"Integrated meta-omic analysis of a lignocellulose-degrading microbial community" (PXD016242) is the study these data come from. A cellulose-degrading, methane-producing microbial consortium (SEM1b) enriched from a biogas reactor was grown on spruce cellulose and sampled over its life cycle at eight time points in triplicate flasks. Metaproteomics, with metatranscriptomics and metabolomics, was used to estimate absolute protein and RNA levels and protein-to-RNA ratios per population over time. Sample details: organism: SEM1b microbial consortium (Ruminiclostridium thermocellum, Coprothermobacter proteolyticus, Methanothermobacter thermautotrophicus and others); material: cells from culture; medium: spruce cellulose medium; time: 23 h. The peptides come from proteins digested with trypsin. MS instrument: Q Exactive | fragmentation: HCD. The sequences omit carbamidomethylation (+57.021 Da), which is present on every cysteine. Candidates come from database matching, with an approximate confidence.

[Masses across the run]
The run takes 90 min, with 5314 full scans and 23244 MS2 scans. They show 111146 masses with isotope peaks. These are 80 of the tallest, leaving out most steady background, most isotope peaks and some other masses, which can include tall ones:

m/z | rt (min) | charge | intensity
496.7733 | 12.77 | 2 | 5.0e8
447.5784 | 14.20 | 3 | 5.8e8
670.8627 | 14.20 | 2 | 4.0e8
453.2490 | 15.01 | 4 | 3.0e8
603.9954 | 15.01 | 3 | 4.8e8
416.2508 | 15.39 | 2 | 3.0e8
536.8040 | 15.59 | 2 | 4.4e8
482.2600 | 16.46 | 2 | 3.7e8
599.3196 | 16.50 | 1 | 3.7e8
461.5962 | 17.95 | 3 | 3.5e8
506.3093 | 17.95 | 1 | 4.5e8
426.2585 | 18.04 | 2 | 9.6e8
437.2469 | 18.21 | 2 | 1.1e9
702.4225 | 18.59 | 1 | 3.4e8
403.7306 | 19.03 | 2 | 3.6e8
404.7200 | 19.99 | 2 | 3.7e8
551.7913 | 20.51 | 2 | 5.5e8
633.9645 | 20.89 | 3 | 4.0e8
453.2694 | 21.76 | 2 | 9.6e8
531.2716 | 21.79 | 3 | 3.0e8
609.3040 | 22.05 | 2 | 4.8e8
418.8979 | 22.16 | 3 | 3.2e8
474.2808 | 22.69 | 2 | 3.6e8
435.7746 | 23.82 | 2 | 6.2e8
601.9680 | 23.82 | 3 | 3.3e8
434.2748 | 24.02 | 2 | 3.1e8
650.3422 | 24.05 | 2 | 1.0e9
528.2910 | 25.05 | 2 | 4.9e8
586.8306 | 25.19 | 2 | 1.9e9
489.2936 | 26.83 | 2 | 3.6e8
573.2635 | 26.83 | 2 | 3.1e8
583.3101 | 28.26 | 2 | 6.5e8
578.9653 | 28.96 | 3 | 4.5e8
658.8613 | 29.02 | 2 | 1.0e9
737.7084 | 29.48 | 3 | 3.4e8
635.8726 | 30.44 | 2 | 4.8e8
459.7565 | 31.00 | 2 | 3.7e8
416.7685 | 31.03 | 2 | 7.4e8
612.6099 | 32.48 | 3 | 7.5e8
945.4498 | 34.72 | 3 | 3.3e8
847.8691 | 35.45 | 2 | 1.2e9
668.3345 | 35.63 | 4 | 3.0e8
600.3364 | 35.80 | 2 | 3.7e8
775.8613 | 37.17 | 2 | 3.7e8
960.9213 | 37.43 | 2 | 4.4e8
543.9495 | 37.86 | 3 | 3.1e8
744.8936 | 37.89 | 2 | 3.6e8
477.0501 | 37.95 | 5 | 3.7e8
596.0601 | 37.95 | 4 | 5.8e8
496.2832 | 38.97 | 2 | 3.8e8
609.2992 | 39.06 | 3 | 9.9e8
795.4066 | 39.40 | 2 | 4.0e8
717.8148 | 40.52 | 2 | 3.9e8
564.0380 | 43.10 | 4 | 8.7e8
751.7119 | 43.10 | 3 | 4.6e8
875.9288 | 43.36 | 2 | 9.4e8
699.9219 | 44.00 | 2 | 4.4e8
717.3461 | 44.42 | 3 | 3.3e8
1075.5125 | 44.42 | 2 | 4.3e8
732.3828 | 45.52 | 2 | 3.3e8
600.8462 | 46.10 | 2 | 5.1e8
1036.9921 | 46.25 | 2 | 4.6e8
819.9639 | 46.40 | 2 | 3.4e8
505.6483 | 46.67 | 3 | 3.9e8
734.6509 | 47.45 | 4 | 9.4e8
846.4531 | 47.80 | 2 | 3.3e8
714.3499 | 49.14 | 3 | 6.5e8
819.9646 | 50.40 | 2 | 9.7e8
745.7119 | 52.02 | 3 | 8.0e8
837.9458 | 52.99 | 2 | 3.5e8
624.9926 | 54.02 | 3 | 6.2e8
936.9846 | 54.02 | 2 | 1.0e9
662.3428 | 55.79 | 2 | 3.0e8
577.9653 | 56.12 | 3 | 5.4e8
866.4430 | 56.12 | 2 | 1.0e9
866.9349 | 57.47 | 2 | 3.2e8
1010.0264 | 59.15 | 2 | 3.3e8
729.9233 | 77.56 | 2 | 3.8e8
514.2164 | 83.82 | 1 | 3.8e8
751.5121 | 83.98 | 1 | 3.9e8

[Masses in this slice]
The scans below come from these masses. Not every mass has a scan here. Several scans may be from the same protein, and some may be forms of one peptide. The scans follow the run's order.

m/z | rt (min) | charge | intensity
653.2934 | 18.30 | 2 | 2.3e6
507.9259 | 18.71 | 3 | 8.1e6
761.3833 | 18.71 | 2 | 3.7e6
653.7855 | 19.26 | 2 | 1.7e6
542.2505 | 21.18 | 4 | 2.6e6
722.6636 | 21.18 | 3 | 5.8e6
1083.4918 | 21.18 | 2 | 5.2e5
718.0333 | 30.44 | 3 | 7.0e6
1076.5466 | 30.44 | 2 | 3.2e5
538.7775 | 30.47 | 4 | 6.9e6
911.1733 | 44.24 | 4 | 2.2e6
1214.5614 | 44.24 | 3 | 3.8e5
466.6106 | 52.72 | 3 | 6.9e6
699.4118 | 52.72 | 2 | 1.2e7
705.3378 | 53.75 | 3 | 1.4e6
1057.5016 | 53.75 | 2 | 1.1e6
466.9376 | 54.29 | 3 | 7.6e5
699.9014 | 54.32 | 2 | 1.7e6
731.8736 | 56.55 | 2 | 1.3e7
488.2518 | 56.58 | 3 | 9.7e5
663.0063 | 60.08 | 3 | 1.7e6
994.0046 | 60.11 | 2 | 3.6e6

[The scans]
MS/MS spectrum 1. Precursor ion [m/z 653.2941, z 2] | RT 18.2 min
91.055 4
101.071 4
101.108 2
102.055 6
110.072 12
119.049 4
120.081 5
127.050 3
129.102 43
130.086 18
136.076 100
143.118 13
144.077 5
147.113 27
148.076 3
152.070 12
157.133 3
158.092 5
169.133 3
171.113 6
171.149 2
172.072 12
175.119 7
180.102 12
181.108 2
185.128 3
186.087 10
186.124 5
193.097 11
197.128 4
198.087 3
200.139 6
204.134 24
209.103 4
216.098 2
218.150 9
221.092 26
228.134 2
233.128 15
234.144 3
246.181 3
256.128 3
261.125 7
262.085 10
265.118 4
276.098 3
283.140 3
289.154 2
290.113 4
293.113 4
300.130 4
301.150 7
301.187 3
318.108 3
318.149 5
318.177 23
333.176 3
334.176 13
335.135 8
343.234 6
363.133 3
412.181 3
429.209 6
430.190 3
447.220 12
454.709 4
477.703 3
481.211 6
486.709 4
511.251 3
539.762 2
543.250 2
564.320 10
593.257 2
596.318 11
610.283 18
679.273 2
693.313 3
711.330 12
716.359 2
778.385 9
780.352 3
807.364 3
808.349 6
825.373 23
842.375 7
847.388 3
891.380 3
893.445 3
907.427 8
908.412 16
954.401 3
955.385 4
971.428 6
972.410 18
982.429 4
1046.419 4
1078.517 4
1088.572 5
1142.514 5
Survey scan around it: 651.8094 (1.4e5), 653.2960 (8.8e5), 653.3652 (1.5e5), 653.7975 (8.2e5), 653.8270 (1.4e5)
Candidate sequences:
* YGIM[+15.9949]NTYENGK | 99%
Ions assigned: {"147.113": "y1", "204.134": "y2", "318.177": "y3", "447.220": "y4", "610.283": "y5", "711.330": "y6", "825.373": "y7", "972.410": "y8", "486.709": "y8^2", "543.250": "y9^2", "1142.514": "y10", "221.092": "b2", "334.176": "b3", "481.211": "b4", "129.102": "y1-H2O", "130.086": "y1-NH3", "186.124": "y2-H2O", "301.150": "y3-NH3", "429.209": "y4-H2O", "430.190": "y4-NH3", "593.257": "y5-NH3", "807.364": "y7-H2O", "808.349": "y7-NH3", "908.412": "y8-CH4SO", "954.401": "y8-H2O", "955.385": "y8-NH3", "454.709": "y8-CH4SO^2", "477.703": "y8-H2O^2", "511.251": "y9-CH4SO^2", "1078.517": "y10-CH4SO", "679.273": "b6-NH3", "193.097": "a2", "143.118": "int GI-CO", "144.077": "int NG-CO", "171.113": "int GI", "172.072": "int NG", "198.087": "int NT-H2O", "216.098": "int NT", "261.125": "int IM[+15.9949]", "262.085": "int M[+15.9949]N", "265.118": "int TY", "293.113": "int YE", "318.149": "int GIM[+15.9949]", "363.133": "int M[+15.9949]NT", "101.108": "imm. K", "102.055": "imm. E", "136.076": "imm. Y"}

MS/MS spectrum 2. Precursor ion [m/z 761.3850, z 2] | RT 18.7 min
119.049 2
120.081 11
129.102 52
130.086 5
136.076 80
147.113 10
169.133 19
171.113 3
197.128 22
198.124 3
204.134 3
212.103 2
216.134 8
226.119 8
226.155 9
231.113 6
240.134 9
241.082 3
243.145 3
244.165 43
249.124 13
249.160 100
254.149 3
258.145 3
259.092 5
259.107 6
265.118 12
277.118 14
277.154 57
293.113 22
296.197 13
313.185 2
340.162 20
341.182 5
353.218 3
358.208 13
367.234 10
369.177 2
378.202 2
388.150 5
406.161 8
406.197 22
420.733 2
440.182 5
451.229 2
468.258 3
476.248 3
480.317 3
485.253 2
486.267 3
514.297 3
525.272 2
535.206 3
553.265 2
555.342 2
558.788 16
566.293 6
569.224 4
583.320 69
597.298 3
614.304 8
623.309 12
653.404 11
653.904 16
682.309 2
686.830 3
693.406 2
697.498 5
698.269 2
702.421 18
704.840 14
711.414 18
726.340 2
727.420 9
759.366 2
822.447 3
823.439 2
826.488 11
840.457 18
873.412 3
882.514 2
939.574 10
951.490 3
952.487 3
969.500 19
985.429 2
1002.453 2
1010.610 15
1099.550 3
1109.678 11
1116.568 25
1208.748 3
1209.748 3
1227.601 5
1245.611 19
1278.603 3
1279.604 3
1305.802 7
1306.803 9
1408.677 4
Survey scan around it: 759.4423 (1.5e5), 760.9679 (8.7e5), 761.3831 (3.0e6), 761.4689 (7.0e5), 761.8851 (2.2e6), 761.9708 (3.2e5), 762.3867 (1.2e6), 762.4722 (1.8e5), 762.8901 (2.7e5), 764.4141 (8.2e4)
Candidate sequences:
* IYEFEEKPQNPK | 99%
Ions assigned: {"147.113": "y1", "244.165": "y2", "358.208": "y3", "486.267": "y4", "583.320": "y5", "711.414": "y6", "840.457": "y7", "420.733": "y7^2", "969.500": "y8", "485.253": "y8^2", "1116.568": "y9", "558.788": "y9^2", "1245.611": "y10", "623.309": "y10^2", "1408.677": "y11", "704.840": "y11^2", "277.154": "b2", "406.197": "b3", "553.265": "b4", "682.309": "b5", "1278.603": "b10", "129.102": "y1-H2O", "130.086": "y1-NH3", "226.155": "y2-H2O", "341.182": "y3-NH3", "468.258": "y4-H2O", "566.293": "y5-NH3", "822.447": "y7-H2O", "823.439": "y7-NH3", "951.490": "y8-H2O", "476.248": "y8-H2O^2", "1099.550": "y9-NH3", "1227.601": "y10-H2O", "614.304": "y10-H2O^2", "249.160": "a2", "378.202": "a3", "525.272": "a4", "198.124": "int PQ-CO", "212.103": "int NP", "226.119": "int PQ", "240.134": "int EK-H2O", "241.082": "int EE-H2O", "249.124": "int EF-CO", "258.145": "int EK", "259.092": "int EE", "259.107": "int EF-H2O", "265.118": "int YE-CO", "277.118": "int EF", "293.113": "int YE", "340.162": "int PQN", "388.150": "int EFE-H2O", "406.161": "int EFE", "440.182": "int YEF", "535.206": "int EFEE", "569.224": "int YEFE", "120.081": "imm. F", "136.076": "imm. Y", "952.487": "y8-H2O 13C", "1279.604": "b10 13C"}

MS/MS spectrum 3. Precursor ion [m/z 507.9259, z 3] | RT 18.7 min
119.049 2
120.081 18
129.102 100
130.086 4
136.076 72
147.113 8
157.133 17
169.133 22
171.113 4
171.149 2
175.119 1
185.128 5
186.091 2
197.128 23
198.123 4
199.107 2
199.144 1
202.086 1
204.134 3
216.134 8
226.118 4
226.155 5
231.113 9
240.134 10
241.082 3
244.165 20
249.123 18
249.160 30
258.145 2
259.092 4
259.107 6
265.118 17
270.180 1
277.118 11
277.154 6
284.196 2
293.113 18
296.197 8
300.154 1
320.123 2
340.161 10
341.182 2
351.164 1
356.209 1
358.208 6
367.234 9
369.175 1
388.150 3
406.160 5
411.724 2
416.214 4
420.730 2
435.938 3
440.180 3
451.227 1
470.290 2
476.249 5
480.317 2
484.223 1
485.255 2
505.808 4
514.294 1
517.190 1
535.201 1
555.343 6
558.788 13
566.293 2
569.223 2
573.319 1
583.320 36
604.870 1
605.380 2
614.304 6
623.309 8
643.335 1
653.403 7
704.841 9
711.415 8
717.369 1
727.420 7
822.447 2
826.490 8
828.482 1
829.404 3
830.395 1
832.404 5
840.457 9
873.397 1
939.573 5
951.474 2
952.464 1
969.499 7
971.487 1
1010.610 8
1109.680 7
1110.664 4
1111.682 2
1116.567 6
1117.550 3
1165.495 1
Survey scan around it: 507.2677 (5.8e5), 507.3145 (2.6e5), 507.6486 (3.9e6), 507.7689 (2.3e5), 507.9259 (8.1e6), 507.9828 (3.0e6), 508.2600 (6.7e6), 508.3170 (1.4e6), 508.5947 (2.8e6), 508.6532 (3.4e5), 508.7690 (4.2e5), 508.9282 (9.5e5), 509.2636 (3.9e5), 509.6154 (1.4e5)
Same neutral mass as scan 2, in a different charge state and at about the same time. Recurring here: scan 2's y7, y7^2, y8, y8^2, y9, y9^2, y10^2 and y11^2.
Candidate sequences:
* IYEFEEKPQNPK | 99%
Ions assigned: {"147.113": "y1", "244.165": "y2", "358.208": "y3", "583.320": "y5", "711.415": "y6", "356.209": "y6^2", "840.457": "y7", "420.730": "y7^2", "969.499": "y8", "485.255": "y8^2", "1116.567": "y9", "558.788": "y9^2", "623.309": "y10^2", "704.841": "y11^2", "277.154": "b2", "129.102": "y1-H2O", "130.086": "y1-NH3", "226.155": "y2-H2O", "341.182": "y3-NH3", "566.293": "y5-NH3", "822.447": "y7-H2O", "411.724": "y7-H2O^2", "476.249": "y8-H2O^2", "614.304": "y10-H2O^2", "249.160": "a2", "340.161": "int PQN", "388.150": "int EFE-H2O", "406.160": "int EFE", "440.180": "int YEF", "535.201": "int EFEE", "569.223": "int YEFE", "120.081": "imm. F", "136.076": "imm. Y"}
Apparently also in the isolation window: SKPVVAIVGRPNVGK (3+, m/z 507.65): y2 204.134, b2 216.134, y5 514.294, y7 727.420, y8 826.490, y9 939.573, y10 1010.610, y11 1109.680

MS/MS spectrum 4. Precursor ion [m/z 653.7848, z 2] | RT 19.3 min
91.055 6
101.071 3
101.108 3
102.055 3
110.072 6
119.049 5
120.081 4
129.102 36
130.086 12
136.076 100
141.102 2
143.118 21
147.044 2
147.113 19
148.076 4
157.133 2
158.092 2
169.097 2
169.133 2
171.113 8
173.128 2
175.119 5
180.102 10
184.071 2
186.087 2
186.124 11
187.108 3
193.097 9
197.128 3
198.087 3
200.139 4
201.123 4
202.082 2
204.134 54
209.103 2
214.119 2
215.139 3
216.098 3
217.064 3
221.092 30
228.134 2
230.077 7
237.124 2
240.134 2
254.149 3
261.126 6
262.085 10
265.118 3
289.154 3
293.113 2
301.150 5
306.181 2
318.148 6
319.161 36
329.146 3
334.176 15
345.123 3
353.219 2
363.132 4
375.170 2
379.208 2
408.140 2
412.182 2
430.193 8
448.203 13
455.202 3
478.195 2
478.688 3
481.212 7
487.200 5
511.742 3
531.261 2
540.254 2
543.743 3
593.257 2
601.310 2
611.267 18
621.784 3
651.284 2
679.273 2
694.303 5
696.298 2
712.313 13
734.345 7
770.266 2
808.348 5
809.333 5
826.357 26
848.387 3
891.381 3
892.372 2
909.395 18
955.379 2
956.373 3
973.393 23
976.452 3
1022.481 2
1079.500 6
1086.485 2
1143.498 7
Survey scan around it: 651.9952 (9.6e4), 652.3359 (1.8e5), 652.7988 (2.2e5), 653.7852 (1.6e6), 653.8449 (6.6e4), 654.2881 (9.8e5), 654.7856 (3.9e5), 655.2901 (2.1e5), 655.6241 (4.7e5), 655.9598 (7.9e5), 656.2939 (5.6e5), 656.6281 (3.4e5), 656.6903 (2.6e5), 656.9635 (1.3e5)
Compared with scan 1, this peptide measures about 0.98 Da heavier. Recurring here: scan 1's b2, b3, b4, y1 and y2. Moved by the same mass: scan 1's y3 to 319.161, y4 to 448.203, y5 to 611.267, y6 to 712.313, y7 to 826.357.
Candidate sequences:
* YGIM[+15.9949]NTYEN[+0.9840]GK | 99%
Ions assigned: {"147.113": "y1", "204.134": "y2", "319.161": "y3", "448.203": "y4", "611.267": "y5", "712.313": "y6", "826.357": "y7", "973.393": "y8", "487.200": "y8^2", "1086.485": "y9", "543.743": "y9^2", "1143.498": "y10", "221.092": "b2", "334.176": "b3", "481.212": "b4", "696.298": "b6", "129.102": "y1-H2O", "130.086": "y1-NH3", "186.124": "y2-H2O", "187.108": "y2-NH3", "301.150": "y3-H2O", "430.193": "y4-H2O", "593.257": "y5-H2O", "694.303": "y6-H2O", "808.348": "y7-H2O", "809.333": "y7-NH3", "909.395": "y8-CH4SO", "955.379": "y8-H2O", "956.373": "y8-NH3", "455.202": "y8-CH4SO^2", "478.195": "y8-H2O^2", "478.688": "y8-NH3^2", "1022.481": "y9-CH4SO", "511.742": "y9-CH4SO^2", "1079.500": "y10-CH4SO", "679.273": "b6-NH3", "193.097": "a2", "306.181": "a3", "621.784": "prec-CH4SO^2", "143.118": "int GI-CO", "171.113": "int GI", "198.087": "int NT-H2O", "216.098": "int NT", "237.124": "int TY-CO", "261.126": "int IM[+15.9949]", "262.085": "int M[+15.9949]N", "265.118": "int TY", "293.113": "int YE", "318.148": "int GIM[+15.9949]", "345.123": "int M[+15.9949]NT-H2O", "363.132": "int M[+15.9949]NT", "375.170": "int IM[+15.9949]N", "408.140": "int YEN[+0.9840]", "101.108": "imm. K", "102.055": "imm. E", "136.076": "imm. Y"}

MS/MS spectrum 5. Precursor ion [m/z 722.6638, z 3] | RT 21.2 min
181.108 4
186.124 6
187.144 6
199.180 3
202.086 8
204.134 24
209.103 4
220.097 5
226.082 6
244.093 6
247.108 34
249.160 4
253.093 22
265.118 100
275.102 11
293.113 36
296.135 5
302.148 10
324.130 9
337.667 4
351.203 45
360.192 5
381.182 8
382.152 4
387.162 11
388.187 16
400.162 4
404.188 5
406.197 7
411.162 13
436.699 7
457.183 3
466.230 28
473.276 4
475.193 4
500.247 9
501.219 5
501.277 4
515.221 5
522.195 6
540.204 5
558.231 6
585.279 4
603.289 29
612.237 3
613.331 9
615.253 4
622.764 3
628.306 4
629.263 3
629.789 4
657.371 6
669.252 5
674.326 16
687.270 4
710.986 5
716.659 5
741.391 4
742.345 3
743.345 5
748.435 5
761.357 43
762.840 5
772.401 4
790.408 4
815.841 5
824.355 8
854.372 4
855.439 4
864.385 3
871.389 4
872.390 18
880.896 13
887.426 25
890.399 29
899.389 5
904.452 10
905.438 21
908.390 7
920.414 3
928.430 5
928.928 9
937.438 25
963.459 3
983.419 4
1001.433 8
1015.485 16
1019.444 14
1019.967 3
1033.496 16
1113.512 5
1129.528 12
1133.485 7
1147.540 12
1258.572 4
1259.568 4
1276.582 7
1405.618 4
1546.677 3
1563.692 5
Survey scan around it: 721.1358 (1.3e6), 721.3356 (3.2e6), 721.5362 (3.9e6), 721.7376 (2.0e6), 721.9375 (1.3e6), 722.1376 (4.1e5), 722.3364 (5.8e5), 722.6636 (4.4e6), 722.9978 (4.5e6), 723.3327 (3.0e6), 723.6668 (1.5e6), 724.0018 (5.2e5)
Candidate sequences:
* EYLIRDDQNEESAHDFGK | 99%
Ions assigned: {"204.134": "y2", "351.203": "y3", "466.230": "y4", "603.289": "y5", "302.148": "y5^2", "674.326": "y6", "337.667": "y6^2", "761.357": "y7", "381.182": "y7^2", "890.399": "y8", "1019.444": "y9", "1133.485": "y10", "824.355": "y14^2", "880.896": "y15^2", "937.438": "y16^2", "293.113": "b2", "406.197": "b3", "790.408": "b6", "905.438": "b7", "1033.496": "b8", "1147.540": "b9", "1276.582": "b10", "1405.618": "b11", "1563.692": "b13", "908.390": "b15^2", "186.124": "y2-H2O", "585.279": "y5-H2O", "743.345": "y7-H2O", "872.390": "y8-H2O", "436.699": "y8-H2O^2", "1001.433": "y9-H2O", "501.219": "y9-H2O^2", "622.764": "y11-NH3^2", "815.841": "y14-NH3^2", "928.430": "y16-H2O^2", "928.928": "y16-NH3^2", "275.102": "b2-H2O", "388.187": "b3-H2O", "657.371": "b5-H2O", "772.401": "b6-H2O", "887.426": "b7-H2O", "1015.485": "b8-H2O", "1129.528": "b9-H2O", "1258.572": "b10-H2O", "629.789": "b10-H2O^2", "1546.677": "b13-NH3", "899.389": "b15-H2O^2", "265.118": "a2", "716.659": "prec-H2O^3", "181.108": "int AH-CO", "209.103": "int AH", "244.093": "int DQ", "253.093": "int HD", "296.135": "int SAH", "324.130": "int AHD", "387.162": "int RDD", "400.162": "int HDF", "411.162": "int SAHD", "457.183": "int HDFG", "500.247": "int IRDD", "515.221": "int RDDQ", "1259.568": "b10-H2O 13C"}

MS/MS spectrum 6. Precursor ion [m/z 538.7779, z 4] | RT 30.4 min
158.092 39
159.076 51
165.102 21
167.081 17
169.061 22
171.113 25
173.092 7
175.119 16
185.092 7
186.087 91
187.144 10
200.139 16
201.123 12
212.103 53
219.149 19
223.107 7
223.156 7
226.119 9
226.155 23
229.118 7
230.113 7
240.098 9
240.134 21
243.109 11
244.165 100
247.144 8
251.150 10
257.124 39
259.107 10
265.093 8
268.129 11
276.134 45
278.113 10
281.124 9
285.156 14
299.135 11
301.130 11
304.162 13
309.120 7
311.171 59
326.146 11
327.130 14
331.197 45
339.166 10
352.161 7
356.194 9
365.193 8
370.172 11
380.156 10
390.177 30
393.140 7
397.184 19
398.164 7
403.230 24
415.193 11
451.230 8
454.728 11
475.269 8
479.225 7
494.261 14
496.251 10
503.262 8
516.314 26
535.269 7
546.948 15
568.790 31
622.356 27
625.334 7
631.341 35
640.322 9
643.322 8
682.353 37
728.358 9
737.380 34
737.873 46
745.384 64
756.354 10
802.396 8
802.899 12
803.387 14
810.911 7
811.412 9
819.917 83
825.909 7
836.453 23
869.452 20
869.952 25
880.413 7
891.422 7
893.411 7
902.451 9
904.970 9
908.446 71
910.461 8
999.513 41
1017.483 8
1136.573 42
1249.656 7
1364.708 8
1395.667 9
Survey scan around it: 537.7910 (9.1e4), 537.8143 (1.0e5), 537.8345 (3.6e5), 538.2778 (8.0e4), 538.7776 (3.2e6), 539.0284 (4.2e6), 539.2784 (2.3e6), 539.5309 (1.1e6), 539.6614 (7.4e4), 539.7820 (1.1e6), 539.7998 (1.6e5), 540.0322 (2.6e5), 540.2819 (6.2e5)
Candidate sequences:
* GTANAVFQNIHYVDKYSPK | 99%
Ions assigned: {"244.165": "y2", "331.197": "y3", "494.261": "y4", "622.356": "y5", "737.380": "y6", "836.453": "y7", "999.513": "y8", "1136.573": "y9", "568.790": "y9^2", "1249.656": "y10", "625.334": "y10^2", "682.353": "y11^2", "819.917": "y13^2", "546.948": "y13^3", "869.452": "y14^2", "904.970": "y15^2", "159.076": "b2", "230.113": "b3", "415.193": "b5", "226.155": "y2-H2O", "737.873": "y12-NH3^2", "810.911": "y13-H2O^2", "811.412": "y13-NH3^2", "212.103": "b3-H2O", "326.146": "b4-H2O", "327.130": "b4-NH3", "397.184": "b5-H2O", "398.164": "b5-NH3", "496.251": "b6-H2O", "643.322": "b7-H2O", "902.451": "b16-H2O^2", "158.092": "int AN-CO", "167.081": "int SP-H2O", "171.113": "int AV", "173.092": "int TA", "185.092": "int SP", "186.087": "int AN", "219.149": "int VF-CO", "223.156": "int IH-CO", "243.109": "int QN", "247.144": "int VF", "251.150": "int IH", "257.124": "int ANA", "276.134": "int FQ", "285.156": "int NAV", "301.130": "int HY", "356.194": "int QNI", "365.193": "int NIH", "390.177": "int FQN", "503.262": "int FQNI", "869.952": "y14^2 13C"}

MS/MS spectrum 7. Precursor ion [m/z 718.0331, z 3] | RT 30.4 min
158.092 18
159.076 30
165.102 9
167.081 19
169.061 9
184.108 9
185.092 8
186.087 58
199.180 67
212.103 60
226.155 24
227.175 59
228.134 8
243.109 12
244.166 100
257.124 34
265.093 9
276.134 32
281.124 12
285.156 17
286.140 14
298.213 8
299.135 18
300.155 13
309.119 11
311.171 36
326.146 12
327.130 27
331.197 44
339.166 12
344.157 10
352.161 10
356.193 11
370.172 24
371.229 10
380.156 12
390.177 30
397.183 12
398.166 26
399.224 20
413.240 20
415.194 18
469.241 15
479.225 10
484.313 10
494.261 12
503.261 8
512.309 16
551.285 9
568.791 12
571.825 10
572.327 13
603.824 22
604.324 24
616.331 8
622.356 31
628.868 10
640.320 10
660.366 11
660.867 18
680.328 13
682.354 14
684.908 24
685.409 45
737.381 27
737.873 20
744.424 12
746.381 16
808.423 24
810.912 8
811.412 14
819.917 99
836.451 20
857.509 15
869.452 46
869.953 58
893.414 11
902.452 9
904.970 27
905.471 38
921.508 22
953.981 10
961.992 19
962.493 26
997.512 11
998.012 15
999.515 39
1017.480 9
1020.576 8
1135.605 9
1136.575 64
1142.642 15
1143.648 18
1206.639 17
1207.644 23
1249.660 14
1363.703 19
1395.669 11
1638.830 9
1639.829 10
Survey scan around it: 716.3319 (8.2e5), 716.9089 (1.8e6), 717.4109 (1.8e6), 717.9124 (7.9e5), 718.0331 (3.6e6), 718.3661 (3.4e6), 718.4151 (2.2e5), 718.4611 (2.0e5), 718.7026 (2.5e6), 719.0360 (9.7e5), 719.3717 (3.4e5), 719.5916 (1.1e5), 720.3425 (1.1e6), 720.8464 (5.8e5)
Same neutral mass as scan 6, in a different charge state and at about the same time. Recurring here: scan 6's y8, y9, y9^2, y10, y11^2, y13^2, y14^2 and y15^2.
Candidate sequences:
* GTANAVFQNIHYVDKYSPK | 99%
Ions assigned: {"244.166": "y2", "331.197": "y3", "494.261": "y4", "622.356": "y5", "737.381": "y6", "836.451": "y7", "999.515": "y8", "1136.575": "y9", "568.791": "y9^2", "1249.660": "y10", "1363.703": "y11", "682.354": "y11^2", "746.381": "y12^2", "1638.830": "y13", "819.917": "y13^2", "869.452": "y14^2", "904.970": "y15^2", "961.992": "y16^2", "997.512": "y17^2", "159.076": "b2", "344.157": "b4", "415.194": "b5", "226.155": "y2-H2O", "616.331": "y10-H2O^2", "737.873": "y12-NH3^2", "810.912": "y13-H2O^2", "212.103": "b3-H2O", "326.146": "b4-H2O", "327.130": "b4-NH3", "397.183": "b5-H2O", "398.166": "b5-NH3", "902.452": "b16-H2O^2", "158.092": "int AN-CO", "167.081": "int SP-H2O", "185.092": "int SP", "186.087": "int AN", "228.134": "int NI", "243.109": "int QN", "257.124": "int ANA", "276.134": "int FQ", "285.156": "int NAV", "356.193": "int QNI", "390.177": "int FQN", "503.261": "int FQNI", "811.412": "y13-H2O^2 13C", "869.953": "y14^2 13C", "905.471": "y15^2 13C", "962.493": "y16^2 13C", "998.012": "y17^2 13C", "1639.829": "y13 13C"}
Apparently also in the isolation window: ILADVIKETM[+15.9949]GVK (2+, m/z 716.91): b2 227.175, b3 298.213, b4 413.240, b5 512.309, y5 551.285, y6 680.328, y7 808.423, y8 921.508, y9 1020.576, y10 1135.605, y11 1206.639

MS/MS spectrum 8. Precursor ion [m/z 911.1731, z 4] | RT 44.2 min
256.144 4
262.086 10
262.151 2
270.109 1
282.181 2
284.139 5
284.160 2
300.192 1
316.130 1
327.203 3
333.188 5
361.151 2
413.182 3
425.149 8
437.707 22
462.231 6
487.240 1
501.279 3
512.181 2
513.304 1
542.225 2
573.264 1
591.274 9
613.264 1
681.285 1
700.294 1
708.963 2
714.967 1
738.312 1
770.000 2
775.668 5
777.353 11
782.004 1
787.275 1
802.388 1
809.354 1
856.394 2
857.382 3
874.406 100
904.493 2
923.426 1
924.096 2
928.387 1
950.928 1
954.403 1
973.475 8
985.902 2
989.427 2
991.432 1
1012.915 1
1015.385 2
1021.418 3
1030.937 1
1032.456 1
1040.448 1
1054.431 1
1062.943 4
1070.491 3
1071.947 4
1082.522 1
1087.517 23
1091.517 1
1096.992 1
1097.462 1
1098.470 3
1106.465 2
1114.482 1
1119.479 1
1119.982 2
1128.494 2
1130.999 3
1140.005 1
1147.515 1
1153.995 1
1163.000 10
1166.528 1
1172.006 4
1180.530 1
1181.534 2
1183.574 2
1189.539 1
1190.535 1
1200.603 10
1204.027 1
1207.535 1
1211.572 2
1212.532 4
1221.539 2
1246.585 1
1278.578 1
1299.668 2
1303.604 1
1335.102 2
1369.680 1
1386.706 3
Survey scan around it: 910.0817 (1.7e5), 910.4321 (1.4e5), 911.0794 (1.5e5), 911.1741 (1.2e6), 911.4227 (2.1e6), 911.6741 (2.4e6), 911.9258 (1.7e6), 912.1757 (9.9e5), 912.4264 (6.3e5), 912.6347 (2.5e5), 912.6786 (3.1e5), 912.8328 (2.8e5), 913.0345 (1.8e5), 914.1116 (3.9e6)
Candidate sequences:
* M[+15.9949]NYSQM[+15.9949]LDFHKENNADATISVINVPWEEASR | 99%
Ions assigned: {"262.151": "y2", "333.188": "y3", "462.231": "y4", "591.274": "y5", "777.353": "y6", "874.406": "y7", "437.707": "y7^2", "973.475": "y8", "487.240": "y8^2", "1087.517": "y9", "1200.603": "y10", "1299.668": "y11", "1386.706": "y12", "262.086": "b2", "425.149": "b3", "512.181": "b4", "787.275": "b6", "1015.385": "b8", "928.387": "b15^2", "985.902": "b16^2", "1021.418": "b17^2", "681.285": "b17^3", "1071.947": "b18^2", "714.967": "b18^3", "1128.494": "b19^2", "1172.006": "b20^2", "1221.539": "b21^2", "1335.102": "b23^2", "923.426": "b24^3", "573.264": "y5-H2O", "856.394": "y7-H2O", "857.382": "y7-NH3", "1070.491": "y9-NH3", "1183.574": "y10-NH3", "1369.680": "y12-NH3", "361.151": "b3-CH4SO", "1012.915": "b17-NH3^2", "1062.943": "b18-H2O^2", "1119.479": "b19-H2O^2", "1119.982": "b19-NH3^2", "1163.000": "b20-H2O^2", "1212.532": "b21-H2O^2", "256.144": "int PW-CO", "282.181": "int ISV-H2O", "284.139": "int PW", "300.192": "int ISV", "316.130": "int WE", "327.203": "int VIN", "413.182": "int PWE", "542.225": "int PWEE", "613.264": "int PWEEA", "700.294": "int PWEEAS"}

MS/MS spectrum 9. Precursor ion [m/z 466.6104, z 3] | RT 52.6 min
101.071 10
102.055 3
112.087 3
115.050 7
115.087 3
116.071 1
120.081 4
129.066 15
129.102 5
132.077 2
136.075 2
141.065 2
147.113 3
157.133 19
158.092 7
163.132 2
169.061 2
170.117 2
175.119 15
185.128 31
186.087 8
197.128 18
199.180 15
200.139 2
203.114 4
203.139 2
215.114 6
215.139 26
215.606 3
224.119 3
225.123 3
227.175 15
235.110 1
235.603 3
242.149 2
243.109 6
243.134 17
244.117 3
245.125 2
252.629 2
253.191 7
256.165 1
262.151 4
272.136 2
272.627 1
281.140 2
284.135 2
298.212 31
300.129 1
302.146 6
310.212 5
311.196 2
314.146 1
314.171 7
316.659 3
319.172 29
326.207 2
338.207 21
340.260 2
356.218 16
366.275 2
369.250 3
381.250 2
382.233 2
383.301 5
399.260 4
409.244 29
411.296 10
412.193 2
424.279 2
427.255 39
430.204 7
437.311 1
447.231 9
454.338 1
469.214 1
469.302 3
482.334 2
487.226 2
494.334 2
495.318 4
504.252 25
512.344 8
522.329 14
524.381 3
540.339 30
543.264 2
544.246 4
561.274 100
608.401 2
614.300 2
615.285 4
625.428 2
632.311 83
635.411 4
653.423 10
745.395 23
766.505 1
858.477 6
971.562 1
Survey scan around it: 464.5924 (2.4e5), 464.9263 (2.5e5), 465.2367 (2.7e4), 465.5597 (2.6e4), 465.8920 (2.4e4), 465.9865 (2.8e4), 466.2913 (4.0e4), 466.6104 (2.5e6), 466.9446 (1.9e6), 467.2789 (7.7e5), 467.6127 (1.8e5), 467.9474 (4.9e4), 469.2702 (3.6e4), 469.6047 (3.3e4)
Candidate sequences:
* EIIALLLAGGQGSR | 95%
Ions assigned: {"175.119": "y1", "262.151": "y2", "319.172": "y3", "447.231": "y4", "224.119": "y4^2", "504.252": "y5", "252.629": "y5^2", "561.274": "y6", "281.140": "y6^2", "632.311": "y7", "316.659": "y7^2", "745.395": "y8", "858.477": "y9", "971.562": "y10", "243.134": "b2", "356.218": "b3", "427.255": "b4", "540.339": "b5", "653.423": "b6", "766.505": "b7", "158.092": "y1-NH3", "245.125": "y2-NH3", "302.146": "y3-NH3", "430.204": "y4-NH3", "215.114": "y4-H2O^2", "215.606": "y4-NH3^2", "487.226": "y5-NH3", "244.117": "y5-NH3^2", "543.264": "y6-H2O", "544.246": "y6-NH3", "272.136": "y6-H2O^2", "272.627": "y6-NH3^2", "614.300": "y7-H2O", "615.285": "y7-NH3", "225.123": "b2-H2O", "338.207": "b3-H2O", "409.244": "b4-H2O", "522.329": "b5-H2O", "635.411": "b6-H2O", "102.055": "a1", "215.139": "a2", "399.260": "a4", "512.344": "a5", "625.428": "a6", "115.050": "int GG", "129.066": "int AG", "157.133": "int IA-CO", "185.128": "int IA", "186.087": "int GQ", "199.180": "int II-CO", "227.175": "int II", "242.149": "int LAG", "243.109": "int GGQ", "298.212": "int IIA", "300.129": "int GGQG", "314.146": "int AGGQ", "340.260": "int LLL", "411.296": "int IIAL", "101.071": "imm. Q", "112.087": "imm. R-NH3"}

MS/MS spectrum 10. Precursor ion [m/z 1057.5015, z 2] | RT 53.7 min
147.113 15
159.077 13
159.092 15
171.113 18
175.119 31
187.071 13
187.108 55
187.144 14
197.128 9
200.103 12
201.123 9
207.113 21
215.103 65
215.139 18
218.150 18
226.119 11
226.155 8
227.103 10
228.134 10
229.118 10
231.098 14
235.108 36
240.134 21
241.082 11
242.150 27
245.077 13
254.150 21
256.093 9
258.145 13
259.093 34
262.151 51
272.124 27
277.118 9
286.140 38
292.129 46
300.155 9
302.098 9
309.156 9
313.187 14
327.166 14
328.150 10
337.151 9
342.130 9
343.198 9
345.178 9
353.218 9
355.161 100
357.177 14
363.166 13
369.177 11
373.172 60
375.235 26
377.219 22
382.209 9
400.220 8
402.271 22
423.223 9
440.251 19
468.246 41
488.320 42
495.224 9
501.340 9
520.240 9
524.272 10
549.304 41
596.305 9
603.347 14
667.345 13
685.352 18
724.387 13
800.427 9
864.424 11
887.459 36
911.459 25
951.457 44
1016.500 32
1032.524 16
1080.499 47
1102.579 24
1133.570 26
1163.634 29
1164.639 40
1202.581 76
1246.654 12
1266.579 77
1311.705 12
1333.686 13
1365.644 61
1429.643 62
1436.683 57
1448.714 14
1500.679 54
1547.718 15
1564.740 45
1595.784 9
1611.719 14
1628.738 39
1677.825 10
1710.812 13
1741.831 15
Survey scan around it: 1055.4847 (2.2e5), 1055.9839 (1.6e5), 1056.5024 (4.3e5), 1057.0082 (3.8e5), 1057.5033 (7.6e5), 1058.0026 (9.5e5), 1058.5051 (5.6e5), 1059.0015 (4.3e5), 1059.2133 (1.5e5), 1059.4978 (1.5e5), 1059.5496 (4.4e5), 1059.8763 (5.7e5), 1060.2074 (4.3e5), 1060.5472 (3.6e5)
Candidate sequences:
* DVGTIQAYWESNM[+15.9949]DLISR | 99%
Ions assigned: {"175.119": "y1", "262.151": "y2", "375.235": "y3", "488.320": "y4", "603.347": "y5", "864.424": "y7", "951.457": "y8", "1080.499": "y9", "1266.579": "y10", "1429.643": "y11", "1500.679": "y12", "1628.738": "y13", "1741.831": "y14", "215.103": "b2", "272.124": "b3", "373.172": "b4", "685.352": "b7", "800.427": "y7-CH4SO", "887.459": "y8-CH4SO", "1016.500": "y9-CH4SO", "1202.581": "y10-CH4SO", "1365.644": "y11-CH4SO", "1436.683": "y12-CH4SO", "1564.740": "y13-CH4SO", "1611.719": "y13-NH3", "1677.825": "y14-CH4SO", "355.161": "b4-H2O", "468.246": "b5-H2O", "596.305": "b6-H2O", "667.345": "b7-H2O", "187.108": "a2", "345.178": "a4", "159.077": "int GT", "187.144": "int TI-CO", "197.128": "int TI-H2O", "200.103": "int QA", "201.123": "int IS", "207.113": "int AY-CO", "215.139": "int TI", "229.118": "int DL", "235.108": "int AY", "240.134": "int VGT-H2O", "242.150": "int IQ", "258.145": "int VGT", "313.187": "int IQA", "343.198": "int TIQ", "363.166": "int QAY", "400.220": "int GTIQ", "159.092": "imm. W"}

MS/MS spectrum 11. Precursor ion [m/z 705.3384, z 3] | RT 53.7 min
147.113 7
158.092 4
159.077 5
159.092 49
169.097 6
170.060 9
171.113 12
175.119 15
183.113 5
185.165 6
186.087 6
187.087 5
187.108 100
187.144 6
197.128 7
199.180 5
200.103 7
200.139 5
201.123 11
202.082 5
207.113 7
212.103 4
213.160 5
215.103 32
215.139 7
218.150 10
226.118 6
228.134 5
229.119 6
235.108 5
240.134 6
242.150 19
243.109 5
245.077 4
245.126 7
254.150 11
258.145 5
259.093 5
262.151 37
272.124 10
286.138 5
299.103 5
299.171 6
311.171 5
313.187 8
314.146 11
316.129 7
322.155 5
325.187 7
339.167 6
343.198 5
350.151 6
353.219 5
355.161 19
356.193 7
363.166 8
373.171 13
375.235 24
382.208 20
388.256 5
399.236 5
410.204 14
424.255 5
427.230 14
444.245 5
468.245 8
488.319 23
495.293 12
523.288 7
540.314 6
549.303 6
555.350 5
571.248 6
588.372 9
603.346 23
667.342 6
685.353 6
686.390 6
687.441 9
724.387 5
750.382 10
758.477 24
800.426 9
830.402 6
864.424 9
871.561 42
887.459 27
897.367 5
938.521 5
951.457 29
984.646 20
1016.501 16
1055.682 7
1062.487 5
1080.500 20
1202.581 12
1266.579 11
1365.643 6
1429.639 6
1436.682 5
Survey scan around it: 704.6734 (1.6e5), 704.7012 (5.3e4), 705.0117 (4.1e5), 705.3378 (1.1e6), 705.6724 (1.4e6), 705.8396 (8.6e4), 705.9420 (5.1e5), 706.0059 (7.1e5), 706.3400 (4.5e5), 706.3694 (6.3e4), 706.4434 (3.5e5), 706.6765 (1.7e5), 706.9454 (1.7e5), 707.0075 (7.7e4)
Same neutral mass as scan 10, in a different charge state and at about the same time. The peaks in common include that scan's y3, y4, y5, y7, y8, y9, y10 and y11.
Candidate sequences:
* DVGTIQAYWESNM[+15.9949]DLISR | 99%
Ions assigned: {"175.119": "y1", "262.151": "y2", "375.235": "y3", "488.319": "y4", "603.346": "y5", "750.382": "y6", "864.424": "y7", "951.457": "y8", "1080.500": "y9", "1266.579": "y10", "1429.639": "y11", "215.103": "b2", "272.124": "b3", "373.171": "b4", "685.353": "b7", "158.092": "y1-NH3", "245.126": "y2-NH3", "800.426": "y7-CH4SO", "887.459": "y8-CH4SO", "1016.501": "y9-CH4SO", "1062.487": "y9-H2O", "1202.581": "y10-CH4SO", "1365.643": "y11-CH4SO", "1436.682": "y12-CH4SO", "355.161": "b4-H2O", "468.245": "b5-H2O", "667.342": "b7-H2O", "830.402": "b8-H2O", "187.108": "a2", "159.077": "int GT", "183.113": "int IS-H2O", "187.144": "int TI-CO", "197.128": "int TI-H2O", "200.103": "int QA", "201.123": "int IS", "202.082": "int SN", "207.113": "int AY-CO", "215.139": "int TI", "229.119": "int DL", "235.108": "int AY", "240.134": "int VGT-H2O", "242.150": "int IQ", "258.145": "int VGT", "313.187": "int IQA", "316.129": "int WE", "322.155": "int YW-CO", "325.187": "int TIQ-H2O", "343.198": "int TIQ", "350.151": "int YW", "363.166": "int QAY", "159.092": "imm. W"}

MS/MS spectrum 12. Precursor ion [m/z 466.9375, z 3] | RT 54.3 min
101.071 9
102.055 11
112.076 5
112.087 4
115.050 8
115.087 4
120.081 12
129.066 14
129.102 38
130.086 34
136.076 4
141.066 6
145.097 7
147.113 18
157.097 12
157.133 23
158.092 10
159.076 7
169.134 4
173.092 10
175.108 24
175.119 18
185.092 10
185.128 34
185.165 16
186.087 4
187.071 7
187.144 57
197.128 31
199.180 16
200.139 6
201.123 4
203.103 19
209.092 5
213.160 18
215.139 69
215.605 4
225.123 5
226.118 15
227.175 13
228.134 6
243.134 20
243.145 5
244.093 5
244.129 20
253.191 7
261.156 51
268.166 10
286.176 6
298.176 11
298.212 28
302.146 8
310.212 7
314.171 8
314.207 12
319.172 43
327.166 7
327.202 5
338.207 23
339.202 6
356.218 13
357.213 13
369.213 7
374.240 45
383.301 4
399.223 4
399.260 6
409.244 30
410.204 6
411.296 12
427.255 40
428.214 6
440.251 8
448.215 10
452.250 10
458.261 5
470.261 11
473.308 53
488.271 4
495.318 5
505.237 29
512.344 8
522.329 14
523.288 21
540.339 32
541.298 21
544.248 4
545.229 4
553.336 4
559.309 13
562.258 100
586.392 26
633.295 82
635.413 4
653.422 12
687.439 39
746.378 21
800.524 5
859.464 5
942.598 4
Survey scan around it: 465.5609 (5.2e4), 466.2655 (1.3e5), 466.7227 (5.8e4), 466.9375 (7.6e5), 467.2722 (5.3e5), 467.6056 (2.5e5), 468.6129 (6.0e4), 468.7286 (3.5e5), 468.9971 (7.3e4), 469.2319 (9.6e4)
Compared with scan 9, the neutral mass is about 0.98 Da heavier. Shared peaks include scan 9's b2, b3, b4, b5, b6, y1 and y3. Shifted by that mass: scan 9's y4 to 448.215, y5 to 505.237, y6 to 562.258, y7 to 633.295, y8 to 746.378.
Candidate sequences:
* EIIALLLAGGQ[+0.9840]GSR | 98%
Ions assigned: {"175.119": "y1", "319.172": "y3", "448.215": "y4", "505.237": "y5", "562.258": "y6", "633.295": "y7", "746.378": "y8", "859.464": "y9", "243.134": "b2", "356.218": "b3", "427.255": "b4", "540.339": "b5", "653.422": "b6", "158.092": "y1-NH3", "302.146": "y3-NH3", "215.605": "y4-H2O^2", "544.248": "y6-H2O", "545.229": "y6-NH3", "225.123": "b2-H2O", "338.207": "b3-H2O", "409.244": "b4-H2O", "522.329": "b5-H2O", "635.413": "b6-H2O", "102.055": "a1", "215.139": "a2", "399.260": "a4", "512.344": "a5", "186.087": "int AGG", "244.093": "int GGQ[+0.9840]", "298.212": "int IIA", "411.296": "int IIAL", "112.087": "imm. R-NH3"}

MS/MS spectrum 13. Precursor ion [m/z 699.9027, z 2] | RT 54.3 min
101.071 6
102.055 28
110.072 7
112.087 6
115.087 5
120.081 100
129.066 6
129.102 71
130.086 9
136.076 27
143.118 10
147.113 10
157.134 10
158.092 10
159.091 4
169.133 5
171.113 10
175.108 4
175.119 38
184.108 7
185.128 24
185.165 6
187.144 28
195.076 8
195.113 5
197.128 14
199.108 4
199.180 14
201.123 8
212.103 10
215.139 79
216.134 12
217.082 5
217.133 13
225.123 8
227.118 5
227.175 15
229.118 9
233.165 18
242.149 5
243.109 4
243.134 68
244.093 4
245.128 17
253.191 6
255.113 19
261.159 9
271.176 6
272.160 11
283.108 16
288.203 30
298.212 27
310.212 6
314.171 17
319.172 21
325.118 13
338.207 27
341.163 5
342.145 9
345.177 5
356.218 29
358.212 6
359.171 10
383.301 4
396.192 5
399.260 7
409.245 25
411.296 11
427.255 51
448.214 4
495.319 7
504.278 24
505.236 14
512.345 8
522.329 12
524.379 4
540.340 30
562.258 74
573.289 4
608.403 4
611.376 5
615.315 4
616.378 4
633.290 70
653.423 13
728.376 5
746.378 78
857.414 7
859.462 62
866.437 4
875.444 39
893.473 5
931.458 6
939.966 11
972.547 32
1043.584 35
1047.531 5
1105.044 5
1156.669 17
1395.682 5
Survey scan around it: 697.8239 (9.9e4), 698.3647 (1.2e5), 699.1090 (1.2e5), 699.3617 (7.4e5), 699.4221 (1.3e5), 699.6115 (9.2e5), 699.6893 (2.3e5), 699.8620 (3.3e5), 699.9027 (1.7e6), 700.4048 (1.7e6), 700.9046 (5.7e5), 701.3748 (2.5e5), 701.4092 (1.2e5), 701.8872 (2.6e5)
Same neutral mass as scan 12, at another charge and at about the same time. Recurring here: that scan's y1, y3, y4, y5, y6, y7, y8 and y9.
Candidate sequences:
* EIIALLLAGGQ[+0.9840]GSR | 98%
Ions assigned: {"175.119": "y1", "319.172": "y3", "448.214": "y4", "505.236": "y5", "562.258": "y6", "633.290": "y7", "746.378": "y8", "859.462": "y9", "972.547": "y10", "1043.584": "y11", "1156.669": "y12", "243.134": "b2", "356.218": "b3", "427.255": "b4", "540.340": "b5", "653.423": "b6", "158.092": "y1-NH3", "225.123": "b2-H2O", "338.207": "b3-H2O", "409.245": "b4-H2O", "522.329": "b5-H2O", "102.055": "a1", "215.139": "a2", "399.260": "a4", "512.345": "a5", "101.071": "int AG-CO", "129.066": "int AG", "157.134": "int IA-CO", "185.128": "int IA", "199.180": "int II-CO", "227.175": "int II", "242.149": "int LAG", "244.093": "int GGQ[+0.9840]", "298.212": "int IIA", "411.296": "int IIAL", "112.087": "imm. R-NH3"}

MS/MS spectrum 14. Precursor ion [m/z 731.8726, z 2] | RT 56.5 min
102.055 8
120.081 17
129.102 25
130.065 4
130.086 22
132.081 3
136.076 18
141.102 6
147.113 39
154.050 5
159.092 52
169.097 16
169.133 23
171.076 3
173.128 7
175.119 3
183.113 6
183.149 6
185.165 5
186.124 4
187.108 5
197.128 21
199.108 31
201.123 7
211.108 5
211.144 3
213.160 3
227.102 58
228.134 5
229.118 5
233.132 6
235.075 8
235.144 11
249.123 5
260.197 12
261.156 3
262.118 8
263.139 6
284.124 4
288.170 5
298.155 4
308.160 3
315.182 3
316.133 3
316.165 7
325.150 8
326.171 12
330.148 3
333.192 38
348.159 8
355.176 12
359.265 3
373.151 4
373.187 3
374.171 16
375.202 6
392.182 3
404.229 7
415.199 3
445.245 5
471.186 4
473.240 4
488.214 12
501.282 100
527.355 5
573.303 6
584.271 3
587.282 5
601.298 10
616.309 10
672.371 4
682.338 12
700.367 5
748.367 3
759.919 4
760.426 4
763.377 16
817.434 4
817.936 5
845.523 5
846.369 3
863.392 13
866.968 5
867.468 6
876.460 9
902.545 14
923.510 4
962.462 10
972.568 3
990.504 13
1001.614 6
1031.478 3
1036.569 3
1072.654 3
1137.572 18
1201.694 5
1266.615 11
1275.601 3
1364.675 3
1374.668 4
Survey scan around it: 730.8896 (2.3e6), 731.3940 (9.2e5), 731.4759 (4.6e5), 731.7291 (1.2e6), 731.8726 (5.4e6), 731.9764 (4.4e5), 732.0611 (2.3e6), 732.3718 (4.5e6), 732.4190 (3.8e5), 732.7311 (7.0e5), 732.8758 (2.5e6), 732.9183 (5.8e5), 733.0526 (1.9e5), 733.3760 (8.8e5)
Candidate sequences:
* VPEFNLFDPAWK | 99%
Ions assigned: {"147.113": "y1", "333.192": "y2", "404.229": "y3", "501.282": "y4", "616.309": "y5", "763.377": "y6", "876.460": "y7", "990.504": "y8", "1137.572": "y9", "1266.615": "y10", "682.338": "y11^2", "197.128": "b2", "326.171": "b3", "473.240": "b4", "587.282": "b5", "700.367": "b6", "962.462": "b8", "129.102": "y1-H2O", "130.086": "y1-NH3", "315.182": "y2-H2O", "316.165": "y2-NH3", "373.187": "y6-H2O^2", "308.160": "b3-H2O", "169.133": "a2", "445.245": "a4", "672.371": "a6", "141.102": "int PA-CO", "169.097": "int PA", "199.108": "int PE-CO", "227.102": "int PE", "228.134": "int NL", "262.118": "int FN", "284.124": "int DPA", "355.176": "int PAW", "374.171": "int PEF", "375.202": "int FNL", "488.214": "int PEFN", "601.298": "int PEFNL", "748.367": "int PEFNLF", "102.055": "imm. E", "120.081": "imm. F", "159.092": "imm. W"}
Apparently also in the isolation window: YVEAVGPLAYIIR (2+, m/z 732.42): y1 175.119, b2 263.139, b3 392.182, y7 845.523, y8 902.545, y9 1001.614, y10 1072.654, y11 1201.694

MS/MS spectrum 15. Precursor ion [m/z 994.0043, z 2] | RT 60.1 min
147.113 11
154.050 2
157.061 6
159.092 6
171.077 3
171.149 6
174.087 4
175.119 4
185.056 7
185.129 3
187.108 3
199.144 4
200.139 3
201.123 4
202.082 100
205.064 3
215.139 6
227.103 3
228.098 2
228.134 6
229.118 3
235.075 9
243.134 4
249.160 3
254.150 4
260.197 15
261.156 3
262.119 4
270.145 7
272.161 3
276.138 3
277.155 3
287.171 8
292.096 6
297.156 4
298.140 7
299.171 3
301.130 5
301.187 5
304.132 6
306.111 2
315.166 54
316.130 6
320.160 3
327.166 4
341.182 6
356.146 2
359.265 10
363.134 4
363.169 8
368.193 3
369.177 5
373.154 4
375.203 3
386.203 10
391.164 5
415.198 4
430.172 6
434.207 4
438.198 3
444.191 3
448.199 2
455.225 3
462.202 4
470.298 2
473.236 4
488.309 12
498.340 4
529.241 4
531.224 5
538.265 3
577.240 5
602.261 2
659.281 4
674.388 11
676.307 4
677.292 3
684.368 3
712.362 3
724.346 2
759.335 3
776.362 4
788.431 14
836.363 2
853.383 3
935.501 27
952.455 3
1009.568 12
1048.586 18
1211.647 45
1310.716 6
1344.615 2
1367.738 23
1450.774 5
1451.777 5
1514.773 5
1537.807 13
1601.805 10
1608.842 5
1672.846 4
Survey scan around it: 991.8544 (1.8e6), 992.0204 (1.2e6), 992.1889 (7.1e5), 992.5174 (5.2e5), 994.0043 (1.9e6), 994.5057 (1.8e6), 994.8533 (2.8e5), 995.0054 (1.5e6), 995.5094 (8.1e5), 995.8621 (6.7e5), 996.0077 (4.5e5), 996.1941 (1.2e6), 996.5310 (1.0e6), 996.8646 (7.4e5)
Candidate sequences:
* SNLASM[+15.9949]GVYIFNWEVLK | 99%
Ions assigned: {"147.113": "y1", "260.197": "y2", "359.265": "y3", "488.309": "y4", "674.388": "y5", "788.431": "y6", "935.501": "y7", "1048.586": "y8", "1211.647": "y9", "1310.716": "y10", "1367.738": "y11", "684.368": "y11^2", "1514.773": "y12", "1601.805": "y13", "1672.846": "y14", "202.082": "b2", "315.166": "b3", "386.203": "b4", "473.236": "b5", "677.292": "b7", "776.362": "b8", "470.298": "y4-H2O", "1450.774": "y12-CH4SO", "1537.807": "y13-CH4SO", "1608.842": "y14-CH4SO", "185.056": "b2-NH3", "297.156": "b3-H2O", "298.140": "b3-NH3", "368.193": "b4-H2O", "369.177": "b4-NH3", "455.225": "b5-H2O", "602.261": "b6-H2O", "659.281": "b7-H2O", "712.362": "b8-CH4SO", "759.335": "b8-NH3", "174.087": "a2", "287.171": "a3", "185.129": "int LA", "200.139": "int NL-CO", "201.123": "int EV-CO", "205.064": "int M[+15.9949]G", "228.134": "int NL", "229.118": "int EV", "235.075": "int SM[+15.9949]", "249.160": "int YI-CO", "254.150": "int LAS-H2O", "262.119": "int FN", "272.161": "int LAS", "277.155": "int YI", "292.096": "int SM[+15.9949]G", "299.171": "int NLA", "301.130": "int NW", "304.132": "int M[+15.9949]GV", "306.111": "int ASM[+15.9949]", "316.130": "int WE", "320.160": "int GVY", "363.134": "int ASM[+15.9949]G", "375.203": "int IFN", "391.164": "int SM[+15.9949]GV", "415.198": "int WEV", "430.172": "int NWE", "448.199": "int FNW", "529.241": "int NWEV", "538.265": "int YIFN", "577.240": "int FNWE", "159.092": "imm. W", "1451.777": "y12-CH4SO 13C"}

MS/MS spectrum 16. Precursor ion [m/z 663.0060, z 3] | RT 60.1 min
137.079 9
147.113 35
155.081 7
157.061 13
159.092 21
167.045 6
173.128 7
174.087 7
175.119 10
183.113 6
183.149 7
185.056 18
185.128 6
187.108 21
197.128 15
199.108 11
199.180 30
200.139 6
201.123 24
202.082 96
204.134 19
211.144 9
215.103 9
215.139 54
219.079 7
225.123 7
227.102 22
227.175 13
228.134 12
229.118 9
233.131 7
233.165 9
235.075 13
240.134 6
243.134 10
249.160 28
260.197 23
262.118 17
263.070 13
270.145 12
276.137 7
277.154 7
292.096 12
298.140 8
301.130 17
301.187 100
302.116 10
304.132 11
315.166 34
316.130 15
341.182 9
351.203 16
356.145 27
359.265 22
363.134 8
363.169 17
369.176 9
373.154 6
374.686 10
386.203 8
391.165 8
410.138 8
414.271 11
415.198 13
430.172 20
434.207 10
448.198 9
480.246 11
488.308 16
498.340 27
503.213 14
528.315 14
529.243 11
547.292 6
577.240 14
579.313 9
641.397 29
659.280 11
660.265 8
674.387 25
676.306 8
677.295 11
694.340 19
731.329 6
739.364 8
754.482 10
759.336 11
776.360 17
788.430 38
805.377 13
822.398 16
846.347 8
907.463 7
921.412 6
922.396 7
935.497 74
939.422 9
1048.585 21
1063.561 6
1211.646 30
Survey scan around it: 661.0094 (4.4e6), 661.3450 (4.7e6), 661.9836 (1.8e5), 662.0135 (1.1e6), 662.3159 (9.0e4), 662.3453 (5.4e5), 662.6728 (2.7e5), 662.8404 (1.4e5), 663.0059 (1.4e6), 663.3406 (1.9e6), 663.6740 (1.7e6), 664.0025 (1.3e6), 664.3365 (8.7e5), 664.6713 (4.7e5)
The same neutral mass as scan 15, in a different charge state and at about the same time. Shared peaks include scan 15's y2, y3, y4, y5, y6, y7, y8 and y9.
Candidate sequences:
* SNLASM[+15.9949]GVYIFNWEVLK | 99%
Ions assigned: {"147.113": "y1", "260.197": "y2", "359.265": "y3", "488.308": "y4", "674.387": "y5", "788.430": "y6", "935.497": "y7", "1048.585": "y8", "1211.646": "y9", "202.082": "b2", "315.166": "b3", "386.203": "b4", "677.295": "b7", "776.360": "b8", "939.422": "b9", "185.056": "b2-NH3", "298.140": "b3-NH3", "369.176": "b4-NH3", "659.280": "b7-H2O", "660.265": "b7-NH3", "759.336": "b8-NH3", "921.412": "b9-H2O", "922.396": "b9-NH3", "174.087": "a2", "292.096": "int SM[+15.9949]G", "304.132": "int M[+15.9949]GV", "363.134": "int ASM[+15.9949]G", "391.165": "int SM[+15.9949]GV", "415.198": "int WEV", "430.172": "int NWE", "448.198": "int FNW", "529.243": "int NWEV", "577.240": "int FNWE", "159.092": "imm. W"}

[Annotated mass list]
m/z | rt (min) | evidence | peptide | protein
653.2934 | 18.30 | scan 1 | YGIM[+15.9949]NTYENGK | glgC
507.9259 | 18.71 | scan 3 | IYEFEEKPQNPK | glgC
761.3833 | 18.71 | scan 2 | IYEFEEKPQNPK | glgC
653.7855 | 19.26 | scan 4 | YGIM[+15.9949]NTYEN[+0.9840]GK | glgC
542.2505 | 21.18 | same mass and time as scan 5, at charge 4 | EYLIRDDQNEESAHDFGK | glgC
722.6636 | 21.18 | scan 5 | EYLIRDDQNEESAHDFGK | glgC
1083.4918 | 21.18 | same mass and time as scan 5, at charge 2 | EYLIRDDQNEESAHDFGK | glgC
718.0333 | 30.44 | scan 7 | GTANAVFQNIHYVDKYSPK | glgC
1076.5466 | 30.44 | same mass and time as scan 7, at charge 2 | GTANAVFQNIHYVDKYSPK | glgC
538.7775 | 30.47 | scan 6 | GTANAVFQNIHYVDKYSPK | glgC
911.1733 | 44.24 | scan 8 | M[+15.9949]NYSQM[+15.9949]LDFHKENNADATISVINVPWEEASR | glgC
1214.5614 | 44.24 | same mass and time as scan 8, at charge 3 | M[+15.9949]NYSQM[+15.9949]LDFHKENNADATISVINVPWEEASR | glgC
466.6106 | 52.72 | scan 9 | EIIALLLAGGQGSR | glgC
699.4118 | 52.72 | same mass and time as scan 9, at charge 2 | EIIALLLAGGQGSR | glgC
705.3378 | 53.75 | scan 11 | DVGTIQAYWESNM[+15.9949]DLISR | glgC
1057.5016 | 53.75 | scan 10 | DVGTIQAYWESNM[+15.9949]DLISR | glgC
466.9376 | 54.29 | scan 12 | EIIALLLAGGQ[+0.9840]GSR | glgC
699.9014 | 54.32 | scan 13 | EIIALLLAGGQ[+0.9840]GSR | glgC
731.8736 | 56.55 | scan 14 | VPEFNLFDPAWK | glgC
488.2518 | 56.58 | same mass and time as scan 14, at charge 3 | VPEFNLFDPAWK | glgC
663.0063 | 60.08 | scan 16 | SNLASM[+15.9949]GVYIFNWEVLK | glgC
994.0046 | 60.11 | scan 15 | SNLASM[+15.9949]GVYIFNWEVLK | glgC

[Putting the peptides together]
- Scans 1, 2, 3, 4, 5, 6, 7, 8, 9, 10, 11, 12, 13, 14, 15 and 16: 9 peptides of Glucose-1-phosphate adenylyltransferase (glgC, A3DK82, Acetivibrio thermocellus). These scans cover residues 5-18, 102-120, 133-221 and 245-274 of its 426 residues.